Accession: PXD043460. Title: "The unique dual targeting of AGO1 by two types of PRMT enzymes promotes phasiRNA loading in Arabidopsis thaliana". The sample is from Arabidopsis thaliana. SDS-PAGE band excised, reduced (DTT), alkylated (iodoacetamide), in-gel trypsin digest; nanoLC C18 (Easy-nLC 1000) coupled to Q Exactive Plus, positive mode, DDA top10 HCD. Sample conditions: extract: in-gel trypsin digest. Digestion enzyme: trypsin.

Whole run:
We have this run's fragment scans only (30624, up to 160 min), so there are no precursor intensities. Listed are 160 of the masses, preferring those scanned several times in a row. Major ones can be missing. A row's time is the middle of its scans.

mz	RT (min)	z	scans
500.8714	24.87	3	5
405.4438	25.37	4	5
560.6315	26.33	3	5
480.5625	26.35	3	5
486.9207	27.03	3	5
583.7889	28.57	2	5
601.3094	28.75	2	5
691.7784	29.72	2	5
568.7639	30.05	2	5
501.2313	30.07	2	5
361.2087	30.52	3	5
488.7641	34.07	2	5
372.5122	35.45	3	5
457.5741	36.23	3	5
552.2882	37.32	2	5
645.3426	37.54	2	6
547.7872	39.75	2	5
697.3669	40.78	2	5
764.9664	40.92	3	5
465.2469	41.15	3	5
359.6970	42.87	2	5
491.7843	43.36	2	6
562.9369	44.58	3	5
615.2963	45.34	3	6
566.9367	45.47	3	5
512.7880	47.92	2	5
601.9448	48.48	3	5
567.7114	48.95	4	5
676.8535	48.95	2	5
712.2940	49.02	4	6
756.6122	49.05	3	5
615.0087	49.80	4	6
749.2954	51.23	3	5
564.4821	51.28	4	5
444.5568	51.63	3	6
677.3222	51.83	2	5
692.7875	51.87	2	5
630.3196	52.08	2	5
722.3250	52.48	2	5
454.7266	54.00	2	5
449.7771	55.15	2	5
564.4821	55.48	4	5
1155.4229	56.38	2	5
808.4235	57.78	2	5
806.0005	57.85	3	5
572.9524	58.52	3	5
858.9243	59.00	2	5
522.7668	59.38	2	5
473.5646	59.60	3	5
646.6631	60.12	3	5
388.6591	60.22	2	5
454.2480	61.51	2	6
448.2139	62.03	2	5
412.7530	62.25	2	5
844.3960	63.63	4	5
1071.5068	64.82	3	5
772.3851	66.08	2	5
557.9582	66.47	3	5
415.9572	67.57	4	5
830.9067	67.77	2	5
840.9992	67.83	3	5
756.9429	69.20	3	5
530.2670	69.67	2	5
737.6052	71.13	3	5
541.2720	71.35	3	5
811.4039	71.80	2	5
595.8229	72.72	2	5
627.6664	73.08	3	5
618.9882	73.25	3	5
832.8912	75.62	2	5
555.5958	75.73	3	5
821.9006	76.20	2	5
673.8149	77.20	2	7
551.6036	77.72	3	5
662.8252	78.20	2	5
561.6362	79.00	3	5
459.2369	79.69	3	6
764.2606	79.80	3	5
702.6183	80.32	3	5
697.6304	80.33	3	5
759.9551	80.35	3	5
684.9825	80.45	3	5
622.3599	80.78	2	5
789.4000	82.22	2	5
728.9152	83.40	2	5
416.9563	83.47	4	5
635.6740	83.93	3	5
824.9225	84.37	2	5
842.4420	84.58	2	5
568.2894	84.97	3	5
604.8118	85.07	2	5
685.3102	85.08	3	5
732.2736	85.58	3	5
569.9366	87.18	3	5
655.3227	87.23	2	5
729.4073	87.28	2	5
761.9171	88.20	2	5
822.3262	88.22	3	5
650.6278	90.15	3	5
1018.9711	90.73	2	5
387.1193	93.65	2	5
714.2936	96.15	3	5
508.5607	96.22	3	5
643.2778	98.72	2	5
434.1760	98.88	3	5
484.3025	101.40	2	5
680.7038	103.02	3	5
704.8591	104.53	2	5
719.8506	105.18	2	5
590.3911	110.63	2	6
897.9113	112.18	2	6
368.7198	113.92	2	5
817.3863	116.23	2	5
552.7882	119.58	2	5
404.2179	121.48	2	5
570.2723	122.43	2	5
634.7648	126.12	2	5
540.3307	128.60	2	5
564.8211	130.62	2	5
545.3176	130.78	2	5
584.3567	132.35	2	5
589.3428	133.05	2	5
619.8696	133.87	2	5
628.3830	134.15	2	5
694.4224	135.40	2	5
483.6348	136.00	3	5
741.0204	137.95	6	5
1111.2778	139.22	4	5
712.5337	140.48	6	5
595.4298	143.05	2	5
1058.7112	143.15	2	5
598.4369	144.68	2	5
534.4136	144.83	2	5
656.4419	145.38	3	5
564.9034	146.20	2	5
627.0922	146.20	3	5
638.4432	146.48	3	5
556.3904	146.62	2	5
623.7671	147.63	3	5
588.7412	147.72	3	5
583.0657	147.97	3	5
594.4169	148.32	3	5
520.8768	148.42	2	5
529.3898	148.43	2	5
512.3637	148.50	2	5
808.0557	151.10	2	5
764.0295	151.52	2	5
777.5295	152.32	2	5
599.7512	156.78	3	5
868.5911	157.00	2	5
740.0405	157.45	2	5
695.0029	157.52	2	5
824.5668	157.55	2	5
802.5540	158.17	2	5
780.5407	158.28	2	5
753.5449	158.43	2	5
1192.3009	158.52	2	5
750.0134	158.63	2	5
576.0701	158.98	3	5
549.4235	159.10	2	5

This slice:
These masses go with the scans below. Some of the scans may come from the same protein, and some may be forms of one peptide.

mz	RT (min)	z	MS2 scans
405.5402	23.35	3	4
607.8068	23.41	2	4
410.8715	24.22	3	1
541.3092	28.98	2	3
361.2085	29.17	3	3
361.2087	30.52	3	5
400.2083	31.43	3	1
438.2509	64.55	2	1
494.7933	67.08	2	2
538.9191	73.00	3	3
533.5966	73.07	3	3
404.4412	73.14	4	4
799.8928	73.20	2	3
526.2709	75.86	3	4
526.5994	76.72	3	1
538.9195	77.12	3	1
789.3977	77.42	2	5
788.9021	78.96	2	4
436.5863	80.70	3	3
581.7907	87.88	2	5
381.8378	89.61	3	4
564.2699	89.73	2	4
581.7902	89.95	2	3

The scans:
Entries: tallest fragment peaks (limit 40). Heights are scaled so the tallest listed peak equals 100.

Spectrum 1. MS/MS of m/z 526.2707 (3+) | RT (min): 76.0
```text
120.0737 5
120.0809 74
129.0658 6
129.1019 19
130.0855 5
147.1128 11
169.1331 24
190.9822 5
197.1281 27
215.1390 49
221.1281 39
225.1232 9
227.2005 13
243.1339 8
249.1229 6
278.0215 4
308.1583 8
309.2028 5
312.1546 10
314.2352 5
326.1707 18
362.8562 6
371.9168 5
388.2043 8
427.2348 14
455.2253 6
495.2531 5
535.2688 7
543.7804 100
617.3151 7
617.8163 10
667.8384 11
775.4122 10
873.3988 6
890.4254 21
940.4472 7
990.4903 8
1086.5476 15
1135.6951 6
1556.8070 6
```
Peaks accounted for: 147.1128 -> y1+; 775.4122 -> y6+; 388.2043 -> y6++; 890.4254 -> y7+; 495.2531 -> y8++; 1086.5476 -> y9+; 543.7804 -> y9++; 617.3151 -> y10++; 667.8384 -> y11++; 243.1339 -> b2+; 129.1019 -> y1-H2O+; 130.0855 -> y1-NH3+; 873.3988 -> y7-NH3+; 225.1232 -> b2-H2O+; 326.1707 -> b3-H2O+; 535.2688 -> b9-H2O++; 215.1390 -> a2+; 169.1331 -> internal PV-CO; 197.1281 -> internal PV; 221.1281 -> internal TF-CO; 249.1229 -> internal TF; 312.1546 -> internal PVD; 120.0809 -> F immonium; 617.8163 -> y10++ isotope
Interpretation: ELTFPVDERNTQK
Probability correct: 0.99
Other contenders: none close
Source protein: Protein argonaute 1 (AGO1, O04379)

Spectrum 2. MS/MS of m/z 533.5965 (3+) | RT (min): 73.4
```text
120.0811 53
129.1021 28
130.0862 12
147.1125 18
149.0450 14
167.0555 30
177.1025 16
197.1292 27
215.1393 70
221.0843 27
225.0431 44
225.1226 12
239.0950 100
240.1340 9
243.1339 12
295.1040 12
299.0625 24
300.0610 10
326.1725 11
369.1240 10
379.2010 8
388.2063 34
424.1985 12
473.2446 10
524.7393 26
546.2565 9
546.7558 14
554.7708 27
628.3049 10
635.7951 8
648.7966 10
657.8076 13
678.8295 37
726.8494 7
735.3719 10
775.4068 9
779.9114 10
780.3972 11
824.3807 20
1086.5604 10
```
Relative to scan 1, the neutral mass is about 21.98 Da heavier. The peaks in common include scan 1's b2+, y1+, y6+ and y6++. Shifted by that mass, divided by the ion's charge: scan 1's y9++ to 554.7708, y10++ to 628.3049, y11++ to 678.8295.
Peaks accounted for: 147.1125 -> y1+; 775.4068 -> y6+; 388.2063 -> y6++; 554.7708 -> y9++; 628.3049 -> y10++; 678.8295 -> y11++; 735.3719 -> y12++; 243.1339 -> b2+; 824.3807 -> b7+; 129.1021 -> y1-H2O+; 130.0862 -> y1-NH3+; 379.2010 -> y6-H2O++; 225.1226 -> b2-H2O+; 326.1725 -> b3-H2O+; 473.2446 -> b4-H2O+; 546.2565 -> b9-H2O++; 546.7558 -> b9-NH3++; 215.1393 -> a2+; 197.1292 -> internal PV; 120.0811 -> F immonium
Interpretation: ELTFPVDERNTQK plus a sodium ion in place of a proton (+21.982 Da), site not determined
Probability correct: 0.90
Other contenders: none close
Source protein: Protein argonaute 1 (AGO1, O04379)

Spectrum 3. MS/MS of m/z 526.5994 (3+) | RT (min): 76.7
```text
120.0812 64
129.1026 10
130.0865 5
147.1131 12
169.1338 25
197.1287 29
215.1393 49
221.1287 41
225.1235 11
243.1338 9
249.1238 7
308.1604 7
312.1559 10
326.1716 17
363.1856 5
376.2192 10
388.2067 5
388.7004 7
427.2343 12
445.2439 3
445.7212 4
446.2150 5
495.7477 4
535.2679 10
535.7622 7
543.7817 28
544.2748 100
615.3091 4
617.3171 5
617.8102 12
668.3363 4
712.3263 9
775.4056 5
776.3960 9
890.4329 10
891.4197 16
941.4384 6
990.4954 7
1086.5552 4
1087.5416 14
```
Compared with scan 1, the neutral mass is about 0.99 Da heavier. Shared peaks include scan 1's b2+ and y1+. Shifted by that mass, divided by the ion's charge: that scan's y6+ to 776.3960, y6++ to 388.7004, y7+ to 891.4197, y8++ to 495.7477, y10++ to 617.8102.
Peaks accounted for: 147.1131 -> y1+; 376.2192 -> y3+; 776.3960 -> y6+; 388.7004 -> y6++; 891.4197 -> y7+; 446.2150 -> y7++; 990.4954 -> y8+; 495.7477 -> y8++; 617.8102 -> y10++; 668.3363 -> y11++; 243.1338 -> b2+; 1087.5416 -> b9+; 544.2748 -> b9++; 129.1026 -> y1-H2O+; 130.0865 -> y1-NH3+; 225.1235 -> b2-H2O+; 326.1716 -> b3-H2O+; 535.2679 -> b9-H2O++; 535.7622 -> b9-NH3++; 215.1393 -> a2+; 169.1338 -> internal PV-CO; 197.1287 -> internal PV; 221.1287 -> internal TF-CO; 249.1238 -> internal TF; 312.1559 -> internal PVD; 445.2439 -> internal TFPV; 712.3263 -> internal PVDERN[Deamidated]; 120.0812 -> F immonium
Interpretation: ELTFPVDERN[Deamidated]TQK
Probability correct: 0.90
Other contenders: none close
Source protein: Protein argonaute 1 (AGO1, O04379)

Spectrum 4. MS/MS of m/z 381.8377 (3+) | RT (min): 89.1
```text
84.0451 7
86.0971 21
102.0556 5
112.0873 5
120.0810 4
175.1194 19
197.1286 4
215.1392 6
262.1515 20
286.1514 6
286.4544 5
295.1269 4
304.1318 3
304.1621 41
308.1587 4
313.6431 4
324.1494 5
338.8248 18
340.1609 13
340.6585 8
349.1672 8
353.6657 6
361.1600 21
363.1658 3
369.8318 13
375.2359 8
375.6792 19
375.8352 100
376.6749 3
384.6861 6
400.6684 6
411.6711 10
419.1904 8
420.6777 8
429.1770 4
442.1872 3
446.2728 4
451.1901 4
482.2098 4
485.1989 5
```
Peaks accounted for: none made
Interpretation: unidentified

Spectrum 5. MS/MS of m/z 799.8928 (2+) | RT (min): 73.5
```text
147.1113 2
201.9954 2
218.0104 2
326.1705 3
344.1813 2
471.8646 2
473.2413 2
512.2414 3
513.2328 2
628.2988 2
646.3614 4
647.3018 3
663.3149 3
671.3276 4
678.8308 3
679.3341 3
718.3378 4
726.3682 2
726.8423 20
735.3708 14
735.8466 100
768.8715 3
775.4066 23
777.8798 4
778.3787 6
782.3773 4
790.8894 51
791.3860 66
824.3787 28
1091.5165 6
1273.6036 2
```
The same neutral mass as scan 2, at another charge and at about the same time. Shared peaks include scan 2's b7+, y1+, y6+, y10++, y11++ and y12++.
Peaks accounted for: 147.1113 -> y1+; 646.3614 -> y5+; 775.4066 -> y6+; 628.2988 -> y10++; 678.8308 -> y11++; 735.3708 -> y12++; 344.1813 -> b3+; 824.3787 -> b7+; 726.8423 -> b12++; 726.3682 -> y12-H2O++; 326.1705 -> b3-H2O+; 473.2413 -> b4-H2O+; 1091.5165 -> b9-H2O+; 790.8894 -> precursor-H2O++; 791.3860 -> precursor-NH3++; 679.3341 -> y11++ isotope
Interpretation: ELTFPVDERNTQK and a sodium ion in place of a proton (+21.982 Da), position not fixed by the fragments
Probability correct: 0.90
Other contenders: none close
Source protein: Protein argonaute 1 (AGO1, O04379)

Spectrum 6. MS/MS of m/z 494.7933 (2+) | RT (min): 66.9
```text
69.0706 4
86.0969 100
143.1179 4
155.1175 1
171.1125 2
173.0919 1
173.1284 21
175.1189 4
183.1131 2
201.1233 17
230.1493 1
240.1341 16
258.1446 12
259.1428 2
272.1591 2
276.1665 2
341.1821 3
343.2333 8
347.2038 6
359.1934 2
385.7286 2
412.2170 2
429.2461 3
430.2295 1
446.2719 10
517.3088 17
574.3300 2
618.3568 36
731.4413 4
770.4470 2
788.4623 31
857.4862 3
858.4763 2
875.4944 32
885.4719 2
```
Peaks accounted for: 175.1189 -> y1+; 276.1665 -> y2+; 347.2038 -> y3+; 446.2719 -> y4+; 517.3088 -> y5+; 618.3568 -> y6+; 731.4413 -> y7+; 788.4623 -> y8+; 875.4944 -> y9+; 201.1233 -> b2+; 258.1446 -> b3+; 259.1428 -> y2-NH3+; 429.2461 -> y4-NH3+; 770.4470 -> y8-H2O+; 385.7286 -> y8-H2O++; 857.4862 -> y9-H2O+; 183.1131 -> b2-H2O+; 240.1341 -> b3-H2O+; 173.1284 -> a2+; 230.1493 -> a3+; 143.1179 -> internal GL-CO; 171.1125 -> internal GL; 173.0919 -> internal TA; 272.1591 -> internal GLT; 359.1934 -> internal SGLT; 86.0969 -> L/I immonium
Interpretation: ISGLTAVATR
Probability correct: 0.99
Other contenders: none close
Source protein: Protein argonaute 1 (AGO1, O04379)

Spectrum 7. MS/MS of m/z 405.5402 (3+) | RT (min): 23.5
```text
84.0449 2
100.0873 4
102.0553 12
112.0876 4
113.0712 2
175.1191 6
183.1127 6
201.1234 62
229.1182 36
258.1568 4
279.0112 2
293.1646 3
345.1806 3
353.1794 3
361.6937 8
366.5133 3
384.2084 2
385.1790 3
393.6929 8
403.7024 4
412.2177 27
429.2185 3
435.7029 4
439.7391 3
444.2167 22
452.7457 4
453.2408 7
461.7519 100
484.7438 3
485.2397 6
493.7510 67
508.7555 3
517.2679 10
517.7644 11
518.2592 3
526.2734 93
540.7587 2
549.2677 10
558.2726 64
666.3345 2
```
Peaks accounted for: 175.1191 -> y1+; 393.6929 -> y6++; 444.2167 -> y7++; 493.7510 -> y8++; 558.2726 -> y9++; 229.1182 -> b2+; 258.1568 -> y2-CH4SO+; 429.2185 -> y4-CH4SO+; 361.6937 -> y6-CH4SO++; 385.1790 -> y6-NH3++; 412.2177 -> y7-CH4SO++; 435.7029 -> y7-NH3++; 461.7519 -> y8-CH4SO++; 484.7438 -> y8-H2O++; 485.2397 -> y8-NH3++; 526.2734 -> y9-CH4SO++; 549.2677 -> y9-H2O++; 201.1234 -> a2+; 384.2084 -> precursor-CH4SO+++; 84.0449 -> E-H2O immonium; 102.0553 -> E immonium; 112.0876 -> R-NH3 immonium
Interpretation: VEVTHRGNM[Oxidation]R
Probability correct: 0.95
Other contenders: none close
Source protein: Protein argonaute 1 (AGO1, O04379)

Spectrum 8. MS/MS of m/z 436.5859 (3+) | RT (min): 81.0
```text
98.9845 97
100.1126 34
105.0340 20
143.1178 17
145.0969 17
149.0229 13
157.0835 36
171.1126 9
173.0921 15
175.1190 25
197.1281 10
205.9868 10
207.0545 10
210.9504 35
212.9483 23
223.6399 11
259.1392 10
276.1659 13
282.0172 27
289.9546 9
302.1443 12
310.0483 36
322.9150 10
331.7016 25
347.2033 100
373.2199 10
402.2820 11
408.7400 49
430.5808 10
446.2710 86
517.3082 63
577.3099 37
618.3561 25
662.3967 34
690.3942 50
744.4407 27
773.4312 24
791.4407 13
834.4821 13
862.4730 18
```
Against scan 6, the neutral mass is about 319.16 Da heavier. Shared peaks include scan 6's y1+, y2+, y3+, y4+, y5+ and y6+. Shifted by that mass: that scan's b3+ to 577.3099 (b5+ here).
Peaks accounted for: 175.1190 -> y1+; 276.1659 -> y2+; 347.2033 -> y3+; 446.2710 -> y4+; 223.6399 -> y4++; 517.3082 -> y5+; 618.3561 -> y6+; 577.3099 -> b5+; 690.3942 -> b6+; 791.4407 -> b7+; 862.4730 -> b8+; 259.1392 -> y2-NH3+; 773.4312 -> b7-H2O+; 662.3967 -> a6+; 834.4821 -> a8+; 430.5808 -> precursor-H2O+++; 143.1178 -> internal GL-CO; 145.0969 -> internal TA-CO; 171.1126 -> internal GL; 173.0921 -> internal TA
Interpretation: YRISGLTAVATR
Probability correct: 0.99
Other contenders: none close
Source protein: Protein argonaute 1 (AGO1, O04379)

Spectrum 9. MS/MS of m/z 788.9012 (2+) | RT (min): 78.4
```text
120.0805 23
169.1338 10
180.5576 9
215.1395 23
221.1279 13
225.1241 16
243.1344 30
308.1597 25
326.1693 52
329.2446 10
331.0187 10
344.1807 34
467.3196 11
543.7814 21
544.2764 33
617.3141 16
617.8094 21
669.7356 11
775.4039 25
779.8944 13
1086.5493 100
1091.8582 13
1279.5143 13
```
Same neutral mass as scan 1, in a different charge state, but 2 min later. The peaks in common include scan 1's b2+, y6+, y9+, y9++ and y10++.
Peaks accounted for: 775.4039 -> y6+; 1086.5493 -> y9+; 543.7814 -> y9++; 617.3141 -> y10++; 243.1344 -> b2+; 344.1807 -> b3+; 544.2764 -> b9++; 225.1241 -> b2-H2O+; 326.1693 -> b3-H2O+; 215.1395 -> a2+; 779.8944 -> precursor-H2O++; 120.0805 -> F immonium
Interpretation: ELTFPVDERNTQK
Probability correct: 0.90
Other contenders: none close
Source protein: Protein argonaute 1 (AGO1, O04379)

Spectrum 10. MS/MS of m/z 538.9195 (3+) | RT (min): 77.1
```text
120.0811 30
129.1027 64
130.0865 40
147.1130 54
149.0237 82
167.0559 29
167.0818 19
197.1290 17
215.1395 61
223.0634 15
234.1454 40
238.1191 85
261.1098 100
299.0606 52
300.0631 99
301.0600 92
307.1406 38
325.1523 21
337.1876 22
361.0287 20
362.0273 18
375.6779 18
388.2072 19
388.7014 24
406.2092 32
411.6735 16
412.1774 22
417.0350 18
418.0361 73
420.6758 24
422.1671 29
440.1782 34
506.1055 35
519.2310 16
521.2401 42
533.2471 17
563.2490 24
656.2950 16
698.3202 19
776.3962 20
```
Peaks accounted for: 147.1130 -> y1+; 388.2072 -> y6++; 563.2490 -> b9++; 129.1027 -> y1-H2O+; 130.0865 -> y1-NH3+; 215.1395 -> a2+; 533.2471 -> precursor-NH3+++; 120.0811 -> F immonium
Interpretation: ELTFPVDERNTQK + a calcium ion in place of two protons (+37.947 Da) (site open)
Probability correct: 0.40
Other contenders: none close
Source protein: Protein argonaute 1 (AGO1, O04379), if the peptide is right

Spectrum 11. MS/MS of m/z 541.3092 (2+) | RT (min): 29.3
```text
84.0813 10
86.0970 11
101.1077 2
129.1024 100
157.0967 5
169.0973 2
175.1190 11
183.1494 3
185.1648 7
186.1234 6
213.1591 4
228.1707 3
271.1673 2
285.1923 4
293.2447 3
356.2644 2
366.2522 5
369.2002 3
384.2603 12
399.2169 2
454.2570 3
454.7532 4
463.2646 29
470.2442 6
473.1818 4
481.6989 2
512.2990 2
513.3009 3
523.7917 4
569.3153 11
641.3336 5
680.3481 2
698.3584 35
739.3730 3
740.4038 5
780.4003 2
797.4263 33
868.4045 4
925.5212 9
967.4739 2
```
Peaks accounted for: 175.1190 -> y1+; 369.2002 -> y2+; 470.2442 -> y3+; 569.3153 -> y4+; 698.3584 -> y5+; 797.4263 -> y6+; 399.2169 -> y6++; 925.5212 -> y7+; 463.2646 -> y7++; 157.0967 -> b2+; 285.1923 -> b3+; 384.2603 -> b4+; 513.3009 -> b5+; 454.2570 -> b8++; 680.3481 -> y5-H2O+; 780.4003 -> y6-NH3+; 454.7532 -> y7-NH3++; 366.2522 -> b4-H2O+; 129.1024 -> a2+; 356.2644 -> a4+; 228.1707 -> internal VK; 84.0813 -> K-NH3 immonium; 101.1077 -> K immonium
Interpretation: GVKVEVTH[Carbamidomethyl]R
Probability correct: 0.90
Other contenders: none close
Source protein: Protein argonaute 1 (AGO1, O04379) (or a close relative)

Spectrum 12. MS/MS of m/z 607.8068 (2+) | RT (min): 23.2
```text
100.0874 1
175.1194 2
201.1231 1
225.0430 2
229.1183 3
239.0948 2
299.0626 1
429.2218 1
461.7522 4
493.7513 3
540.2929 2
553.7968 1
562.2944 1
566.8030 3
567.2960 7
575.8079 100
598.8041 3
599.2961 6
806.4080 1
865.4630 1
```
The same neutral mass as scan 7, at another charge and at about the same time. Shared peaks include scan 7's b2+, y1+ and y8++.
Peaks accounted for: 175.1194 -> y1+; 493.7513 -> y8++; 229.1183 -> b2+; 429.2218 -> y4-CH4SO+; 461.7522 -> y8-CH4SO++; 201.1231 -> a2+; 575.8079 -> precursor-CH4SO++; 598.8041 -> precursor-H2O++; 599.2961 -> precursor-NH3++
Interpretation: VEVTHRGNM[Oxidation]R
Probability correct: 0.55
Other contenders: none close
Source protein: Protein argonaute 1 (AGO1, O04379), if the peptide is right

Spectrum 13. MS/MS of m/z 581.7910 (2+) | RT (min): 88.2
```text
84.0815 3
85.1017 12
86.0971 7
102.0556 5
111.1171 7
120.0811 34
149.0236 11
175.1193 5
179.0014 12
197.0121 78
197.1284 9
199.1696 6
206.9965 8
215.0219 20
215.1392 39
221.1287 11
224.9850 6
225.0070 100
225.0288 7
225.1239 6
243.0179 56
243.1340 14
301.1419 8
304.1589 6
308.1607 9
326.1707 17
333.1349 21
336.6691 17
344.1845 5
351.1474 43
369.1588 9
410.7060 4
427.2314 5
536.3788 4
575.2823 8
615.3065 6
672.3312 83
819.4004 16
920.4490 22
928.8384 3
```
Compared with scan 9, this peptide measures about 414.22 Da lighter. Shared peaks include scan 9's b2+ and b3+. Moved by the same mass, divided by the ion's charge: that scan's y9+ to 672.3312 (y5+ here), y9++ to 336.6691 (y5++ here).
Peaks accounted for: 175.1193 -> y1+; 304.1589 -> y2+; 575.2823 -> y4+; 672.3312 -> y5+; 336.6691 -> y5++; 819.4004 -> y6+; 920.4490 -> y7+; 243.1340 -> b2+; 344.1845 -> b3+; 225.1239 -> b2-H2O+; 326.1707 -> b3-H2O+; 102.0556 -> a1+; 215.1392 -> a2+; 86.0971 -> L/I immonium; 120.0811 -> F immonium
Interpretation: ELTFPVD[Carbamidomethyl]ER
Probability correct: 0.70
Other contenders: none close
Source protein: Protein argonaute 1 (AGO1, O04379), if the peptide is right

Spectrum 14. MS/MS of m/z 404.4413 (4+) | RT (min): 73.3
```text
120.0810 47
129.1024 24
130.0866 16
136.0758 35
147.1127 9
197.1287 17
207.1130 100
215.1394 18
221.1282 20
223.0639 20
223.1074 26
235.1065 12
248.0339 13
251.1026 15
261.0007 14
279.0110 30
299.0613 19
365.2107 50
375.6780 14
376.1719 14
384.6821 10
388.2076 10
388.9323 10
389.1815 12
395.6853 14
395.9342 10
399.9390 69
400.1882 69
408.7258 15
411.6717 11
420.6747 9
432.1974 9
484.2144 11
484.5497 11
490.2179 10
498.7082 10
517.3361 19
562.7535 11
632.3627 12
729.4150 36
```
Peaks accounted for: 147.1127 -> y1+; 388.2076 -> y6++; 562.7535 -> y9++; 129.1024 -> y1-H2O+; 130.0866 -> y1-NH3+; 215.1394 -> a2+; 399.9390 -> precursor-H2O++++; 400.1882 -> precursor-NH3++++; 120.0810 -> F immonium
Interpretation: ELTFPVDERNTQK + a calcium ion in place of two protons (+37.947 Da) (site open)
Probability correct: 0.40
Other contenders: none close
Source protein: Protein argonaute 1 (AGO1, O04379), if the peptide is right

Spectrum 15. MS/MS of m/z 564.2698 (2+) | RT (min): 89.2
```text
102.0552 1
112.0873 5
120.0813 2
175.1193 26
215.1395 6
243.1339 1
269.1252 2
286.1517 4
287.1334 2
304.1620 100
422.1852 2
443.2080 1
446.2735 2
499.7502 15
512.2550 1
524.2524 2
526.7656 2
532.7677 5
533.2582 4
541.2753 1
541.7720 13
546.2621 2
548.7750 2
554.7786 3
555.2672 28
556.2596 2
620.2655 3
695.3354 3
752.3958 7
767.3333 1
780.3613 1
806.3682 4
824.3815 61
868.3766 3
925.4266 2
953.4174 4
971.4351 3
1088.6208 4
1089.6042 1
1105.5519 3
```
Peaks accounted for: none made
Interpretation: no confident match

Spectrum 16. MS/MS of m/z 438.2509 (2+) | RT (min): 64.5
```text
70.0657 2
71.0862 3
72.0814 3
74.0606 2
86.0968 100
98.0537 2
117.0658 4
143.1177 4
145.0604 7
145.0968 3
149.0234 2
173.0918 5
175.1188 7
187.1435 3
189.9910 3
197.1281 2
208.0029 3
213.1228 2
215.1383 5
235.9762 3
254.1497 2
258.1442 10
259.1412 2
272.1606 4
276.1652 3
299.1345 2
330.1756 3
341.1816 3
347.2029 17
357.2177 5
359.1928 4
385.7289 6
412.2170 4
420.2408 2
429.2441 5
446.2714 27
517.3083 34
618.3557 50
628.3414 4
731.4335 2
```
Compared with scan 6, the neutral mass is about 113.08 Da lighter. Shared peaks include that scan's y1+, y2+, y3+, y4+, y5+, y6+ and y7+. Moved by the same mass: scan 6's b3+ to 145.0604 (b2+ here).
Peaks accounted for: 175.1188 -> y1+; 276.1652 -> y2+; 347.2029 -> y3+; 446.2714 -> y4+; 517.3083 -> y5+; 618.3557 -> y6+; 731.4335 -> y7+; 145.0604 -> b2+; 258.1442 -> b3+; 359.1928 -> b4+; 259.1412 -> y2-NH3+; 330.1756 -> y3-NH3+; 357.2177 -> y7-H2O++; 385.7289 -> y8-H2O++; 341.1816 -> b4-H2O+; 412.2170 -> b5-H2O+; 117.0658 -> a2+; 429.2441 -> precursor-H2O++; 145.0968 -> internal TA-CO; 173.0918 -> internal TA; 187.1435 -> internal LT-CO; 197.1281 -> internal LT-H2O; 215.1383 -> internal LT; 254.1497 -> internal GLT-H2O; 272.1606 -> internal GLT; 72.0814 -> V immonium; 74.0606 -> T immonium; 86.0968 -> L/I immonium
Interpretation: SGLTAVATR
Probability correct: 0.99
Other contenders: none close
Source protein: Protein argonaute 1 (AGO1, O04379)

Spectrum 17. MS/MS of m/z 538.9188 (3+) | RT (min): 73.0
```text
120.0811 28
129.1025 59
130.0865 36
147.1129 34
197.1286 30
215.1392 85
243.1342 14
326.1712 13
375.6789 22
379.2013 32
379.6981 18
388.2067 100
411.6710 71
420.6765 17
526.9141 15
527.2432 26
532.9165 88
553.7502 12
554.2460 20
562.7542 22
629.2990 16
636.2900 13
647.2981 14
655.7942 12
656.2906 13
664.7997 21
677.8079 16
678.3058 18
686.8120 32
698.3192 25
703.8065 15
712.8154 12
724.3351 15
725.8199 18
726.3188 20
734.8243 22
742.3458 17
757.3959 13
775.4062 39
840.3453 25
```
Peaks accounted for: 147.1129 -> y1+; 775.4062 -> y6+; 388.2067 -> y6++; 562.7542 -> y9++; 636.2900 -> y10++; 686.8120 -> y11++; 243.1342 -> b2+; 840.3453 -> b7+; 734.8243 -> b12++; 129.1025 -> y1-H2O+; 130.0865 -> y1-NH3+; 757.3959 -> y6-H2O+; 379.2013 -> y6-H2O++; 553.7502 -> y9-H2O++; 677.8079 -> y11-H2O++; 678.3058 -> y11-NH3++; 326.1712 -> b3-H2O+; 554.2460 -> b9-H2O++; 725.8199 -> b12-H2O++; 215.1392 -> a2+; 532.9165 -> precursor-H2O+++; 197.1286 -> internal PV; 120.0811 -> F immonium; 726.3188 -> b12-H2O++ isotope
Interpretation: ELTFPVDERNTQK plus a calcium ion in place of two protons (+37.947 Da), site not determined
Probability correct: 0.40
Other contenders: none close
Source protein: Protein argonaute 1 (AGO1, O04379), if the peptide is right

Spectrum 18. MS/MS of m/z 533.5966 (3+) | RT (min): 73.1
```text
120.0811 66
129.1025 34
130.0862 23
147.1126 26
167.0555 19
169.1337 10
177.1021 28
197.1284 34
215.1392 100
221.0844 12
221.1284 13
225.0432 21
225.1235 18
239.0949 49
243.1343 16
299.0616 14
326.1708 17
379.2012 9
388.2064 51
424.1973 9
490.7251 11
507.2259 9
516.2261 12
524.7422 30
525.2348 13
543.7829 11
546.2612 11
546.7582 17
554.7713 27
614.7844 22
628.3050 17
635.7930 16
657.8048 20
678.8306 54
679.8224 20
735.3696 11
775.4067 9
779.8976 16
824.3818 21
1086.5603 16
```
Same precursor as scan 2 and at about the same time. The peaks in common include scan 2's b7+, y1+, y6+, y6++, y9++, y10++, y11++ and y12++.
Peaks accounted for: 147.1126 -> y1+; 775.4067 -> y6+; 388.2064 -> y6++; 554.7713 -> y9++; 628.3050 -> y10++; 678.8306 -> y11++; 735.3696 -> y12++; 243.1343 -> b2+; 824.3818 -> b7+; 129.1025 -> y1-H2O+; 130.0862 -> y1-NH3+; 379.2012 -> y6-H2O++; 225.1235 -> b2-H2O+; 326.1708 -> b3-H2O+; 546.2612 -> b9-H2O++; 546.7582 -> b9-NH3++; 215.1392 -> a2+; 169.1337 -> internal PV-CO; 197.1284 -> internal PV; 120.0811 -> F immonium
Interpretation: ELTFPVDERNTQK with a sodium ion in place of a proton (+21.982 Da); the site is not settled
Probability correct: 0.90
Other contenders: none close
Source protein: Protein argonaute 1 (AGO1, O04379)

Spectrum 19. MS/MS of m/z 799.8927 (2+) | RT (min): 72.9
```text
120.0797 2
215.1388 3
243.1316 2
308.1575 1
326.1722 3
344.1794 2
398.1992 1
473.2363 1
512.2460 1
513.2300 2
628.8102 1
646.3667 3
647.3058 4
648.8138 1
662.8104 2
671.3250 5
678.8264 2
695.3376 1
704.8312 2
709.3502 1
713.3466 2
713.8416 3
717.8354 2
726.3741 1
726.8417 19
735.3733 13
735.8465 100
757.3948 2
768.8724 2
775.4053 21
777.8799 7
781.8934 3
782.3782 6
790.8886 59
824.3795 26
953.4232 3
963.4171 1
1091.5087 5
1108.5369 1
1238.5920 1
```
Peaks accounted for: none made
Interpretation: unidentified

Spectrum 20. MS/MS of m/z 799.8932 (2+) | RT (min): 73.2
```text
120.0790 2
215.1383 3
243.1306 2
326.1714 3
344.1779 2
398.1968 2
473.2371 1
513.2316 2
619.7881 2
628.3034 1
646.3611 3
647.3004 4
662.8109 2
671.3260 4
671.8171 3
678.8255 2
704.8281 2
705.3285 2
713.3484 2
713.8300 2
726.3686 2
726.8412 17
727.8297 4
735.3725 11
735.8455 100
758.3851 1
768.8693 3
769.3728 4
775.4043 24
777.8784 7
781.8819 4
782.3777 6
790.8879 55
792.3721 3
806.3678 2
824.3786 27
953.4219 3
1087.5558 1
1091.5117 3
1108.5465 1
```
Peaks accounted for: none made
Interpretation: no reliable match

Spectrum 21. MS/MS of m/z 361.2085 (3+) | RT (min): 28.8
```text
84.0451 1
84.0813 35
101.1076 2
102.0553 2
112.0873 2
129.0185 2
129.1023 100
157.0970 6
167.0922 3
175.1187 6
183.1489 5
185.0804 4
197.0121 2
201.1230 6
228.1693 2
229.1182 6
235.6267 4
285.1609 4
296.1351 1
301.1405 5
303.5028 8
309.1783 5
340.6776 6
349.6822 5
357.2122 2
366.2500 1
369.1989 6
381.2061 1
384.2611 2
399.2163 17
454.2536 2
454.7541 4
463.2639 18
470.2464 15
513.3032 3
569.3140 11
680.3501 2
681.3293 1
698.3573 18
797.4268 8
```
The same neutral mass as scan 11, at another charge and at about the same time. The peaks in common include scan 11's y1+, y2+, y3+, y4+, y5+, y6+, y6++ and y7++.
Peaks accounted for: 175.1187 -> y1+; 369.1989 -> y2+; 470.2464 -> y3+; 235.6267 -> y3++; 569.3140 -> y4+; 285.1609 -> y4++; 698.3573 -> y5+; 349.6822 -> y5++; 797.4268 -> y6+; 399.2163 -> y6++; 463.2639 -> y7++; 309.1783 -> y7+++; 157.0970 -> b2+; 384.2611 -> b4+; 513.3032 -> b5+; 357.2122 -> b7++; 454.2536 -> b8++; 680.3501 -> y5-H2O+; 681.3293 -> y5-NH3+; 340.6776 -> y5-H2O++; 454.7541 -> y7-NH3++; 366.2500 -> b4-H2O+; 129.1023 -> a2+; 201.1230 -> internal VT; 228.1693 -> internal VK; 229.1182 -> internal VE; 296.1351 -> internal TH[Carbamidomethyl]; 84.0451 -> E-H2O immonium; 84.0813 -> K-NH3 immonium; 101.1076 -> K immonium; 102.0553 -> E immonium; 112.0873 -> R-NH3 immonium
Interpretation: GVKVEVTH[Carbamidomethyl]R
Probability correct: 0.90
Other contenders: none close
Source protein: Protein argonaute 1 (AGO1, O04379) (or a close relative)

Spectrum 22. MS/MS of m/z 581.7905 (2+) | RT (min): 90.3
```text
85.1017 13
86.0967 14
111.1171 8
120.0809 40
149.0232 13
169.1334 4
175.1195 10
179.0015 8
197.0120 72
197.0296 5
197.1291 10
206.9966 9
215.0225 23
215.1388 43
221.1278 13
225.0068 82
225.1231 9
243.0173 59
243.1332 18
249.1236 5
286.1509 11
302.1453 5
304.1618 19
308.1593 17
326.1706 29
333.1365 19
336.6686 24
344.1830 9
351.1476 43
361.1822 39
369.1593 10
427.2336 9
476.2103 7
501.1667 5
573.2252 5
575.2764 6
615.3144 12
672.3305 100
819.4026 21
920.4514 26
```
Against scan 9, this peptide measures about 414.22 Da lighter. The peaks in common include scan 9's b2+ and b3+. Shifted by that mass, divided by the ion's charge: scan 9's y9+ to 672.3305 (y5+ here), y9++ to 336.6686 (y5++ here).
Peaks accounted for: 175.1195 -> y1+; 304.1618 -> y2+; 476.2103 -> y3+; 575.2764 -> y4+; 672.3305 -> y5+; 336.6686 -> y5++; 819.4026 -> y6+; 920.4514 -> y7+; 243.1332 -> b2+; 344.1830 -> b3+; 286.1509 -> y2-H2O+; 225.1231 -> b2-H2O+; 326.1706 -> b3-H2O+; 215.1388 -> a2+; 169.1334 -> internal PV-CO; 197.1291 -> internal PV; 221.1278 -> internal TF-CO; 249.1236 -> internal TF; 86.0967 -> L/I immonium; 120.0809 -> F immonium
Interpretation: ELTFPVD[Carbamidomethyl]ER
Probability correct: 0.65
Other contenders: ELTFPVDE[Carbamidomethyl]R, probability 0.10
The site of the modification is ambiguous.
Source protein: Protein argonaute 1 (AGO1, O04379), if the peptide is right

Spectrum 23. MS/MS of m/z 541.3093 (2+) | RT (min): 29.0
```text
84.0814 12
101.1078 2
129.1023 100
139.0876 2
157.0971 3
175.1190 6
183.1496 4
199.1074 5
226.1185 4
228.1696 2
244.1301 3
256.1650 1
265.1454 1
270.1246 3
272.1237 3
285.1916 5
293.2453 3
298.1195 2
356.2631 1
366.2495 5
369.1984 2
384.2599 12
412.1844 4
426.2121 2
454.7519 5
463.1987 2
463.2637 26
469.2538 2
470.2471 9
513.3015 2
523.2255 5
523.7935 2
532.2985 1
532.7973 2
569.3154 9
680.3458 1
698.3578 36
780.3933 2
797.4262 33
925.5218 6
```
The same precursor as scan 11 and at about the same time. The peaks in common include that scan's y1+, y2+, y3+, y4+, y5+, y6+, y7+ and y7++.
Peaks accounted for: 175.1190 -> y1+; 369.1984 -> y2+; 470.2471 -> y3+; 569.3154 -> y4+; 698.3578 -> y5+; 797.4262 -> y6+; 925.5218 -> y7+; 463.2637 -> y7++; 157.0971 -> b2+; 285.1916 -> b3+; 384.2599 -> b4+; 513.3015 -> b5+; 680.3458 -> y5-H2O+; 780.3933 -> y6-NH3+; 454.7519 -> y7-NH3++; 139.0876 -> b2-H2O+; 366.2495 -> b4-H2O+; 129.1023 -> a2+; 356.2631 -> a4+; 532.2985 -> precursor-H2O++; 532.7973 -> precursor-NH3++; 228.1696 -> internal VK; 84.0814 -> K-NH3 immonium; 101.1078 -> K immonium
Interpretation: GVKVEVTH[Carbamidomethyl]R
Probability correct: 0.90
Other contenders: none close
Source protein: Protein argonaute 1 (AGO1, O04379) (or a close relative)

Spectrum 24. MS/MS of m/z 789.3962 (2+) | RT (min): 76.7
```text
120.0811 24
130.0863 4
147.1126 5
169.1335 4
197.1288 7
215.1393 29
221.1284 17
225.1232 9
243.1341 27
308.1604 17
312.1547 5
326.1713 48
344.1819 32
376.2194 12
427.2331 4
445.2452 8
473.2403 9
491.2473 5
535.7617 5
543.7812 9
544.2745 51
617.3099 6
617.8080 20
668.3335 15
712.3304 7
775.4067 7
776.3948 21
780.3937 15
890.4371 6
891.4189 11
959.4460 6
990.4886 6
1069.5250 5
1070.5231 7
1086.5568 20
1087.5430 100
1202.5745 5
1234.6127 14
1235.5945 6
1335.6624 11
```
Same neutral mass as scan 3, at another charge and at about the same time. Shared peaks include scan 3's b9++, y1+, y3+, y6+, y7+, y8+, y10++ and y11++.
Peaks accounted for: 147.1126 -> y1+; 376.2194 -> y3+; 776.3948 -> y6+; 891.4189 -> y7+; 990.4886 -> y8+; 1234.6127 -> y10+; 617.8080 -> y10++; 1335.6624 -> y11+; 668.3335 -> y11++; 243.1341 -> b2+; 344.1819 -> b3+; 491.2473 -> b4+; 1087.5430 -> b9+; 544.2745 -> b9++; 1202.5745 -> b10+; 130.0863 -> y1-NH3+; 225.1232 -> b2-H2O+; 326.1713 -> b3-H2O+; 473.2403 -> b4-H2O+; 1069.5250 -> b9-H2O+; 1070.5231 -> b9-NH3+; 535.7617 -> b9-NH3++; 215.1393 -> a2+; 780.3937 -> precursor-H2O++; 169.1335 -> internal PV-CO; 197.1288 -> internal PV; 312.1547 -> internal PVD; 445.2452 -> internal TFPV; 712.3304 -> internal PVDERN[Deamidated]; 120.0811 -> F immonium
Interpretation: ELTFPVDERN[Deamidated]TQK
Probability correct: 0.95
Other contenders: none close
Source protein: Protein argonaute 1 (AGO1, O04379)

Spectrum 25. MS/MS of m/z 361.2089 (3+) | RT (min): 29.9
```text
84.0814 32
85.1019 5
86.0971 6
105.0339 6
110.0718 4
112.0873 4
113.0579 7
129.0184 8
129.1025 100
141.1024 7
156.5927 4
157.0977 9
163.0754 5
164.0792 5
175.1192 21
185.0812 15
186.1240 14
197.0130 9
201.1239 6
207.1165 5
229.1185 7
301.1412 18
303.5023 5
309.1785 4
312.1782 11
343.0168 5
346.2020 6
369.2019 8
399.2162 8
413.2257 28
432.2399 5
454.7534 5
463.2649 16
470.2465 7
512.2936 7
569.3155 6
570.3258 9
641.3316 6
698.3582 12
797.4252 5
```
The same neutral mass as scan 23, in a different charge state. A modification may sit on another residue here, which would move the fragments between the two sites. Recurring here: scan 23's b2+, y1+, y5+, y6+ and y7++.
Peaks accounted for: 175.1192 -> y1+; 312.1782 -> y2+; 156.5927 -> y2++; 413.2257 -> y3+; 207.1165 -> y3++; 512.2936 -> y4+; 698.3582 -> y5+; 797.4252 -> y6+; 399.2162 -> y6++; 463.2649 -> y7++; 309.1785 -> y7+++; 157.0977 -> b2+; 570.3258 -> b5+; 454.7534 -> y7-NH3++; 129.1025 -> a2+; 201.1239 -> internal VT; 84.0814 -> K-NH3 immonium; 110.0718 -> H immonium; 112.0873 -> R-NH3 immonium
Interpretation: GVKVE[Carbamidomethyl]VTHR
Probability correct: 0.75
Other contenders: none close
Source protein: Protein argonaute 1 (AGO1, O04379) (or a close relative), if the peptide is right

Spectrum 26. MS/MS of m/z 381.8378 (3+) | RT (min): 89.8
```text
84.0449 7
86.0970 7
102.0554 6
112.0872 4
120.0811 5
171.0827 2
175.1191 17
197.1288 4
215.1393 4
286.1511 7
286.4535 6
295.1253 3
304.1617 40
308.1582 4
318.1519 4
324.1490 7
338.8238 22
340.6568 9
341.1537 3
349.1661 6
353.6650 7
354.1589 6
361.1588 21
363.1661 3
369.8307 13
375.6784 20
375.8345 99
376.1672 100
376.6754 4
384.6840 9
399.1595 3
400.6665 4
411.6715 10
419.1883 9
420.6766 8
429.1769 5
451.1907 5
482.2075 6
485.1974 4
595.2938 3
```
Peaks accounted for: none made
Interpretation: none found

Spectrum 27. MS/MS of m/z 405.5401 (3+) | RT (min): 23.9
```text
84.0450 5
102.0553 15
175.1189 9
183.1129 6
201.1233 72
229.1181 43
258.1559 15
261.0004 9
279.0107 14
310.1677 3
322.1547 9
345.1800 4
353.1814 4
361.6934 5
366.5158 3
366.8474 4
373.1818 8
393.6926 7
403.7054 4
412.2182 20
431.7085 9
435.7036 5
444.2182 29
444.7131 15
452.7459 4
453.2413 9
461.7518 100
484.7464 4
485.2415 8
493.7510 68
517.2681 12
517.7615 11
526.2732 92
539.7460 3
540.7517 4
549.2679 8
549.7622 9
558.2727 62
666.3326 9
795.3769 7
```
The same precursor as scan 7 and at about the same time. The peaks in common include scan 7's b2+, y1+, y6++, y7++, y8++ and y9++.
Peaks accounted for: 175.1189 -> y1+; 322.1547 -> y2+; 393.6926 -> y6++; 444.2182 -> y7++; 493.7510 -> y8++; 558.2727 -> y9++; 229.1181 -> b2+; 258.1559 -> y2-CH4SO+; 361.6934 -> y6-CH4SO++; 412.2182 -> y7-CH4SO++; 435.7036 -> y7-NH3++; 461.7518 -> y8-CH4SO++; 484.7464 -> y8-H2O++; 485.2415 -> y8-NH3++; 526.2732 -> y9-CH4SO++; 549.2679 -> y9-H2O++; 549.7622 -> y9-NH3++; 201.1233 -> a2+; 84.0450 -> E-H2O immonium; 102.0553 -> E immonium
Interpretation: VEVTHRGNM[Oxidation]R
Probability correct: 0.99
Other contenders: none close
Source protein: Protein argonaute 1 (AGO1, O04379)

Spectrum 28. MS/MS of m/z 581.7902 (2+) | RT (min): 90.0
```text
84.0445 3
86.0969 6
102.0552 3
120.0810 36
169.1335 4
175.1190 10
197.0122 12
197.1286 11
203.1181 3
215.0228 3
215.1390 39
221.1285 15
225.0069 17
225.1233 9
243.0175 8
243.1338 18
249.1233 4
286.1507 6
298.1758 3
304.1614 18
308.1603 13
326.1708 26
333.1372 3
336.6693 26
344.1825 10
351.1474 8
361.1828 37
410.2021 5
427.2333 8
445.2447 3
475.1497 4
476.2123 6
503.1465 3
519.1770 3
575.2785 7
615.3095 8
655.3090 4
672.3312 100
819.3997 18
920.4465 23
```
Against scan 9, this peptide measures about 414.22 Da lighter. Recurring here: scan 9's b2+ and b3+. Shifted by that mass, divided by the ion's charge: scan 9's y9+ to 672.3312 (y5+ here), y9++ to 336.6693 (y5++ here), y10++ to 410.2021 (y6++ here).
Peaks accounted for: 175.1190 -> y1+; 304.1614 -> y2+; 476.2123 -> y3+; 575.2785 -> y4+; 672.3312 -> y5+; 336.6693 -> y5++; 819.3997 -> y6+; 410.2021 -> y6++; 920.4465 -> y7+; 243.1338 -> b2+; 344.1825 -> b3+; 286.1507 -> y2-H2O+; 655.3090 -> y5-NH3+; 225.1233 -> b2-H2O+; 326.1708 -> b3-H2O+; 102.0552 -> a1+; 215.1390 -> a2+; 169.1335 -> internal PV-CO; 197.1286 -> internal PV; 221.1285 -> internal TF-CO; 249.1233 -> internal TF; 445.2447 -> internal TFPV; 84.0445 -> E-H2O immonium; 86.0969 -> L/I immonium; 120.0810 -> F immonium
Interpretation: ELTFPVD[Carbamidomethyl]ER
Probability correct: 0.65
Other contenders: ELTFPVDE[Carbamidomethyl]R, probability 0.05
The site of the modification is ambiguous.
Source protein: Protein argonaute 1 (AGO1, O04379), if the peptide is right

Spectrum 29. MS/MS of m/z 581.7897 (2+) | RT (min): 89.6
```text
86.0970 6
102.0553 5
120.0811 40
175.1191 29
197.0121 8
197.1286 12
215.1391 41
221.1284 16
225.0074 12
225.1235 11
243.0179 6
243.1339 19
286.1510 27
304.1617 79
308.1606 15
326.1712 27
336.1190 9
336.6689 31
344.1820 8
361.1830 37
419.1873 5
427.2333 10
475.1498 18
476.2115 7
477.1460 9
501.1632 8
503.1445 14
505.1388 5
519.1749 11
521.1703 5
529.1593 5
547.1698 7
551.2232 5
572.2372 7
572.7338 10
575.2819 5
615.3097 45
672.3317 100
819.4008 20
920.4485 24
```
Against scan 9, this peptide measures about 414.22 Da lighter. The peaks in common include scan 9's b2+ and b3+. Moved by the same mass, divided by the ion's charge: scan 9's y9+ to 672.3317 (y5+ here), y9++ to 336.6689 (y5++ here).
Peaks accounted for: 175.1191 -> y1+; 304.1617 -> y2+; 476.2115 -> y3+; 575.2819 -> y4+; 672.3317 -> y5+; 336.6689 -> y5++; 819.4008 -> y6+; 920.4485 -> y7+; 243.1339 -> b2+; 344.1820 -> b3+; 286.1510 -> y2-H2O+; 225.1235 -> b2-H2O+; 326.1712 -> b3-H2O+; 102.0553 -> a1+; 215.1391 -> a2+; 197.1286 -> internal PV; 86.0970 -> L/I immonium; 120.0811 -> F immonium
Interpretation: ELTFPVD[Carbamidomethyl]ER
Probability correct: 0.65
Other contenders: ELTFPVDE[Carbamidomethyl]R, probability 0.05
The site of the modification is ambiguous.
Source protein: Protein argonaute 1 (AGO1, O04379), if the peptide is right

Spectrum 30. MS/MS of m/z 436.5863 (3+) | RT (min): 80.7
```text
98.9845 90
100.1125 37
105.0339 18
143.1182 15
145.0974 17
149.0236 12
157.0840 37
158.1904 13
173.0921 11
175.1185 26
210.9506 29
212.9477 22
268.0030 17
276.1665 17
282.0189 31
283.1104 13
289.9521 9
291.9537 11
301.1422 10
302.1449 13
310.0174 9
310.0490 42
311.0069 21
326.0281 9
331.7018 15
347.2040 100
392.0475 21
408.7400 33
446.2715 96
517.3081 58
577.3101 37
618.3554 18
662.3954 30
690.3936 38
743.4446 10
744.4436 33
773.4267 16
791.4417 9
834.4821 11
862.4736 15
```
The same precursor as scan 8 and at about the same time. The peaks in common include scan 8's b7+, b8+, y1+, y2+, y3+, y4+, y5+ and y6+.
Peaks accounted for: 175.1185 -> y1+; 276.1665 -> y2+; 347.2040 -> y3+; 446.2715 -> y4+; 517.3081 -> y5+; 618.3554 -> y6+; 577.3101 -> b5+; 690.3936 -> b6+; 791.4417 -> b7+; 862.4736 -> b8+; 773.4267 -> b7-H2O+; 662.3954 -> a6+; 834.4821 -> a8+; 145.0974 -> internal TA-CO; 173.0921 -> internal TA
Interpretation: YRISGLTAVATR
Probability correct: 0.99
Other contenders: none close
Source protein: Protein argonaute 1 (AGO1, O04379)

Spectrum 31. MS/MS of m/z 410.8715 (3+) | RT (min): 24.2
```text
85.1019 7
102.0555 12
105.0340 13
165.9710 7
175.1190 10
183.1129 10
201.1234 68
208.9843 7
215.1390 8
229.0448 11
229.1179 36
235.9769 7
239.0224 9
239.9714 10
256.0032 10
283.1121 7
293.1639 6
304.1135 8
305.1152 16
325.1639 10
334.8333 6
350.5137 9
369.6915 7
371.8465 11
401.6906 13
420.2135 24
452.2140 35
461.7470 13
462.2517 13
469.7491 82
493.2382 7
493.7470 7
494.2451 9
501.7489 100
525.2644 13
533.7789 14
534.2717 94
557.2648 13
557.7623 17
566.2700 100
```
Against scan 7, the neutral mass is about 15.99 Da heavier. Shared peaks include that scan's b2+ and y1+. Shifted by that mass, divided by the ion's charge: that scan's y6++ to 401.6906, y7++ to 452.2140, y8++ to 501.7489, y9++ to 566.2700.
Peaks accounted for: 175.1190 -> y1+; 325.1639 -> y5++; 401.6906 -> y6++; 452.2140 -> y7++; 501.7489 -> y8++; 334.8333 -> y8+++; 566.2700 -> y9++; 229.1179 -> b2+; 293.1639 -> y5-CH4SO++; 369.6915 -> y6-CH4SO++; 420.2135 -> y7-CH4SO++; 469.7491 -> y8-CH4SO++; 493.2382 -> y8-NH3++; 534.2717 -> y9-CH4SO++; 557.2648 -> y9-H2O++; 557.7623 -> y9-NH3++; 201.1234 -> a2+; 102.0555 -> E immonium
Interpretation: VEVTH[Oxidation]RGNM[Oxidation]R
Probability correct: 0.90
Other contenders: none close
Source protein: Protein argonaute 1 (AGO1, O04379)

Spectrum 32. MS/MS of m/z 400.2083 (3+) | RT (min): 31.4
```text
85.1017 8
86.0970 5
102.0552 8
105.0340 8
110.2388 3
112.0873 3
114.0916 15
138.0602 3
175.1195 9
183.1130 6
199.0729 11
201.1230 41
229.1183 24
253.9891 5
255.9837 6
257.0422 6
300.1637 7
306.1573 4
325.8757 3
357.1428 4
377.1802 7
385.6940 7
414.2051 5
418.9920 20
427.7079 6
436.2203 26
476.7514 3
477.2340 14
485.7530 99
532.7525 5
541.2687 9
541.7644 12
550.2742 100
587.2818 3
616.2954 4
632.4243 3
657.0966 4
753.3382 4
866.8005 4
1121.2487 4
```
Against scan 27, this peptide measures about 16.00 Da lighter. Shared peaks include scan 27's b2+ and y1+. Shifted by that mass, divided by the ion's charge: that scan's y2+ to 306.1573, y6++ to 385.6940, y7++ to 436.2203, y8++ to 485.7530, y9++ to 550.2742.
Peaks accounted for: 175.1195 -> y1+; 306.1573 -> y2+; 385.6940 -> y6++; 436.2203 -> y7++; 485.7530 -> y8++; 550.2742 -> y9++; 229.1183 -> b2+; 616.2954 -> y5-NH3+; 377.1802 -> y6-NH3++; 427.7079 -> y7-NH3++; 476.7514 -> y8-H2O++; 477.2340 -> y8-NH3++; 541.2687 -> y9-H2O++; 541.7644 -> y9-NH3++; 201.1230 -> a2+; 102.0552 -> E immonium; 112.0873 -> R-NH3 immonium
Interpretation: VEVTHRGNMR
Probability correct: 0.99
Other contenders: none close
Source protein: Protein argonaute 1 (AGO1, O04379)

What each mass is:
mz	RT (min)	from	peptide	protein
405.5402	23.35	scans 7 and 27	VEVTHRGNM[Oxidation]R	AGO1
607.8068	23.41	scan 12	VEVTHRGNM[Oxidation]R (uncertain)	AGO1, if the peptide is right
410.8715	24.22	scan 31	VEVTH[Oxidation]RGNM[Oxidation]R	AGO1
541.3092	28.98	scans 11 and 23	GVKVEVTH[Carbamidomethyl]R	AGO1 (or a close relative)
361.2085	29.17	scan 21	GVKVEVTH[Carbamidomethyl]R	AGO1 (or a close relative)
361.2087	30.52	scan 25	GVKVE[Carbamidomethyl]VTHR (uncertain)	AGO1 (or a close relative), if the peptide is right
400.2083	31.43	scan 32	VEVTHRGNMR	AGO1
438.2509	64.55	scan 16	SGLTAVATR	AGO1
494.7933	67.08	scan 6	ISGLTAVATR	AGO1
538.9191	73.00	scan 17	ELTFPVDERNTQK with a calcium ion in place of two protons (+37.947 Da) (unlocalised) (only a guess)	AGO1, if the peptide is right
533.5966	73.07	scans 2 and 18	ELTFPVDERNTQK plus a sodium ion in place of a proton (+21.982 Da), site not determined	AGO1
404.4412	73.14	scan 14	ELTFPVDERNTQK + a calcium ion in place of two protons (+37.947 Da) (site open) (only a guess)	AGO1, if the peptide is right
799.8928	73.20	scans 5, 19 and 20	ELTFPVDERNTQK and a sodium ion in place of a proton (+21.982 Da), position not fixed by the fragments	AGO1
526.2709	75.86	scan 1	ELTFPVDERNTQK	AGO1
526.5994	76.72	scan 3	ELTFPVDERN[Deamidated]TQK	AGO1
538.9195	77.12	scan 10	ELTFPVDERNTQK + a calcium ion in place of two protons (+37.947 Da) (site open) (only a guess)	AGO1, if the peptide is right
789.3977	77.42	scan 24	ELTFPVDERN[Deamidated]TQK	AGO1
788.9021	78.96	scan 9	ELTFPVDERNTQK	AGO1
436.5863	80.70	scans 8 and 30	YRISGLTAVATR	AGO1
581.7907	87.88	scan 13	ELTFPVD[Carbamidomethyl]ER (uncertain)	AGO1, if the peptide is right
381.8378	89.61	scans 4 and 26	not assigned	-
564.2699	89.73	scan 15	not assigned	-
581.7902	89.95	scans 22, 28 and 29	ELTFPVD[Carbamidomethyl]ER (uncertain)	AGO1, if the peptide is right

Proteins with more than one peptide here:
- Scans 1, 2, 3, 5, 6, 7, 8, 9, 11, 16, 18, 21, 23, 24, 27, 30, 31 and 32: 6 peptides of Protein argonaute 1 (AGO1, O04379). These scans cover residues 420-432 and 435-459 of its 1048 residues. 1 of the peptides could also come from a close relative. Scans 10, 12, 13, 14, 17, 22, 25, 28 and 29 may belong here too.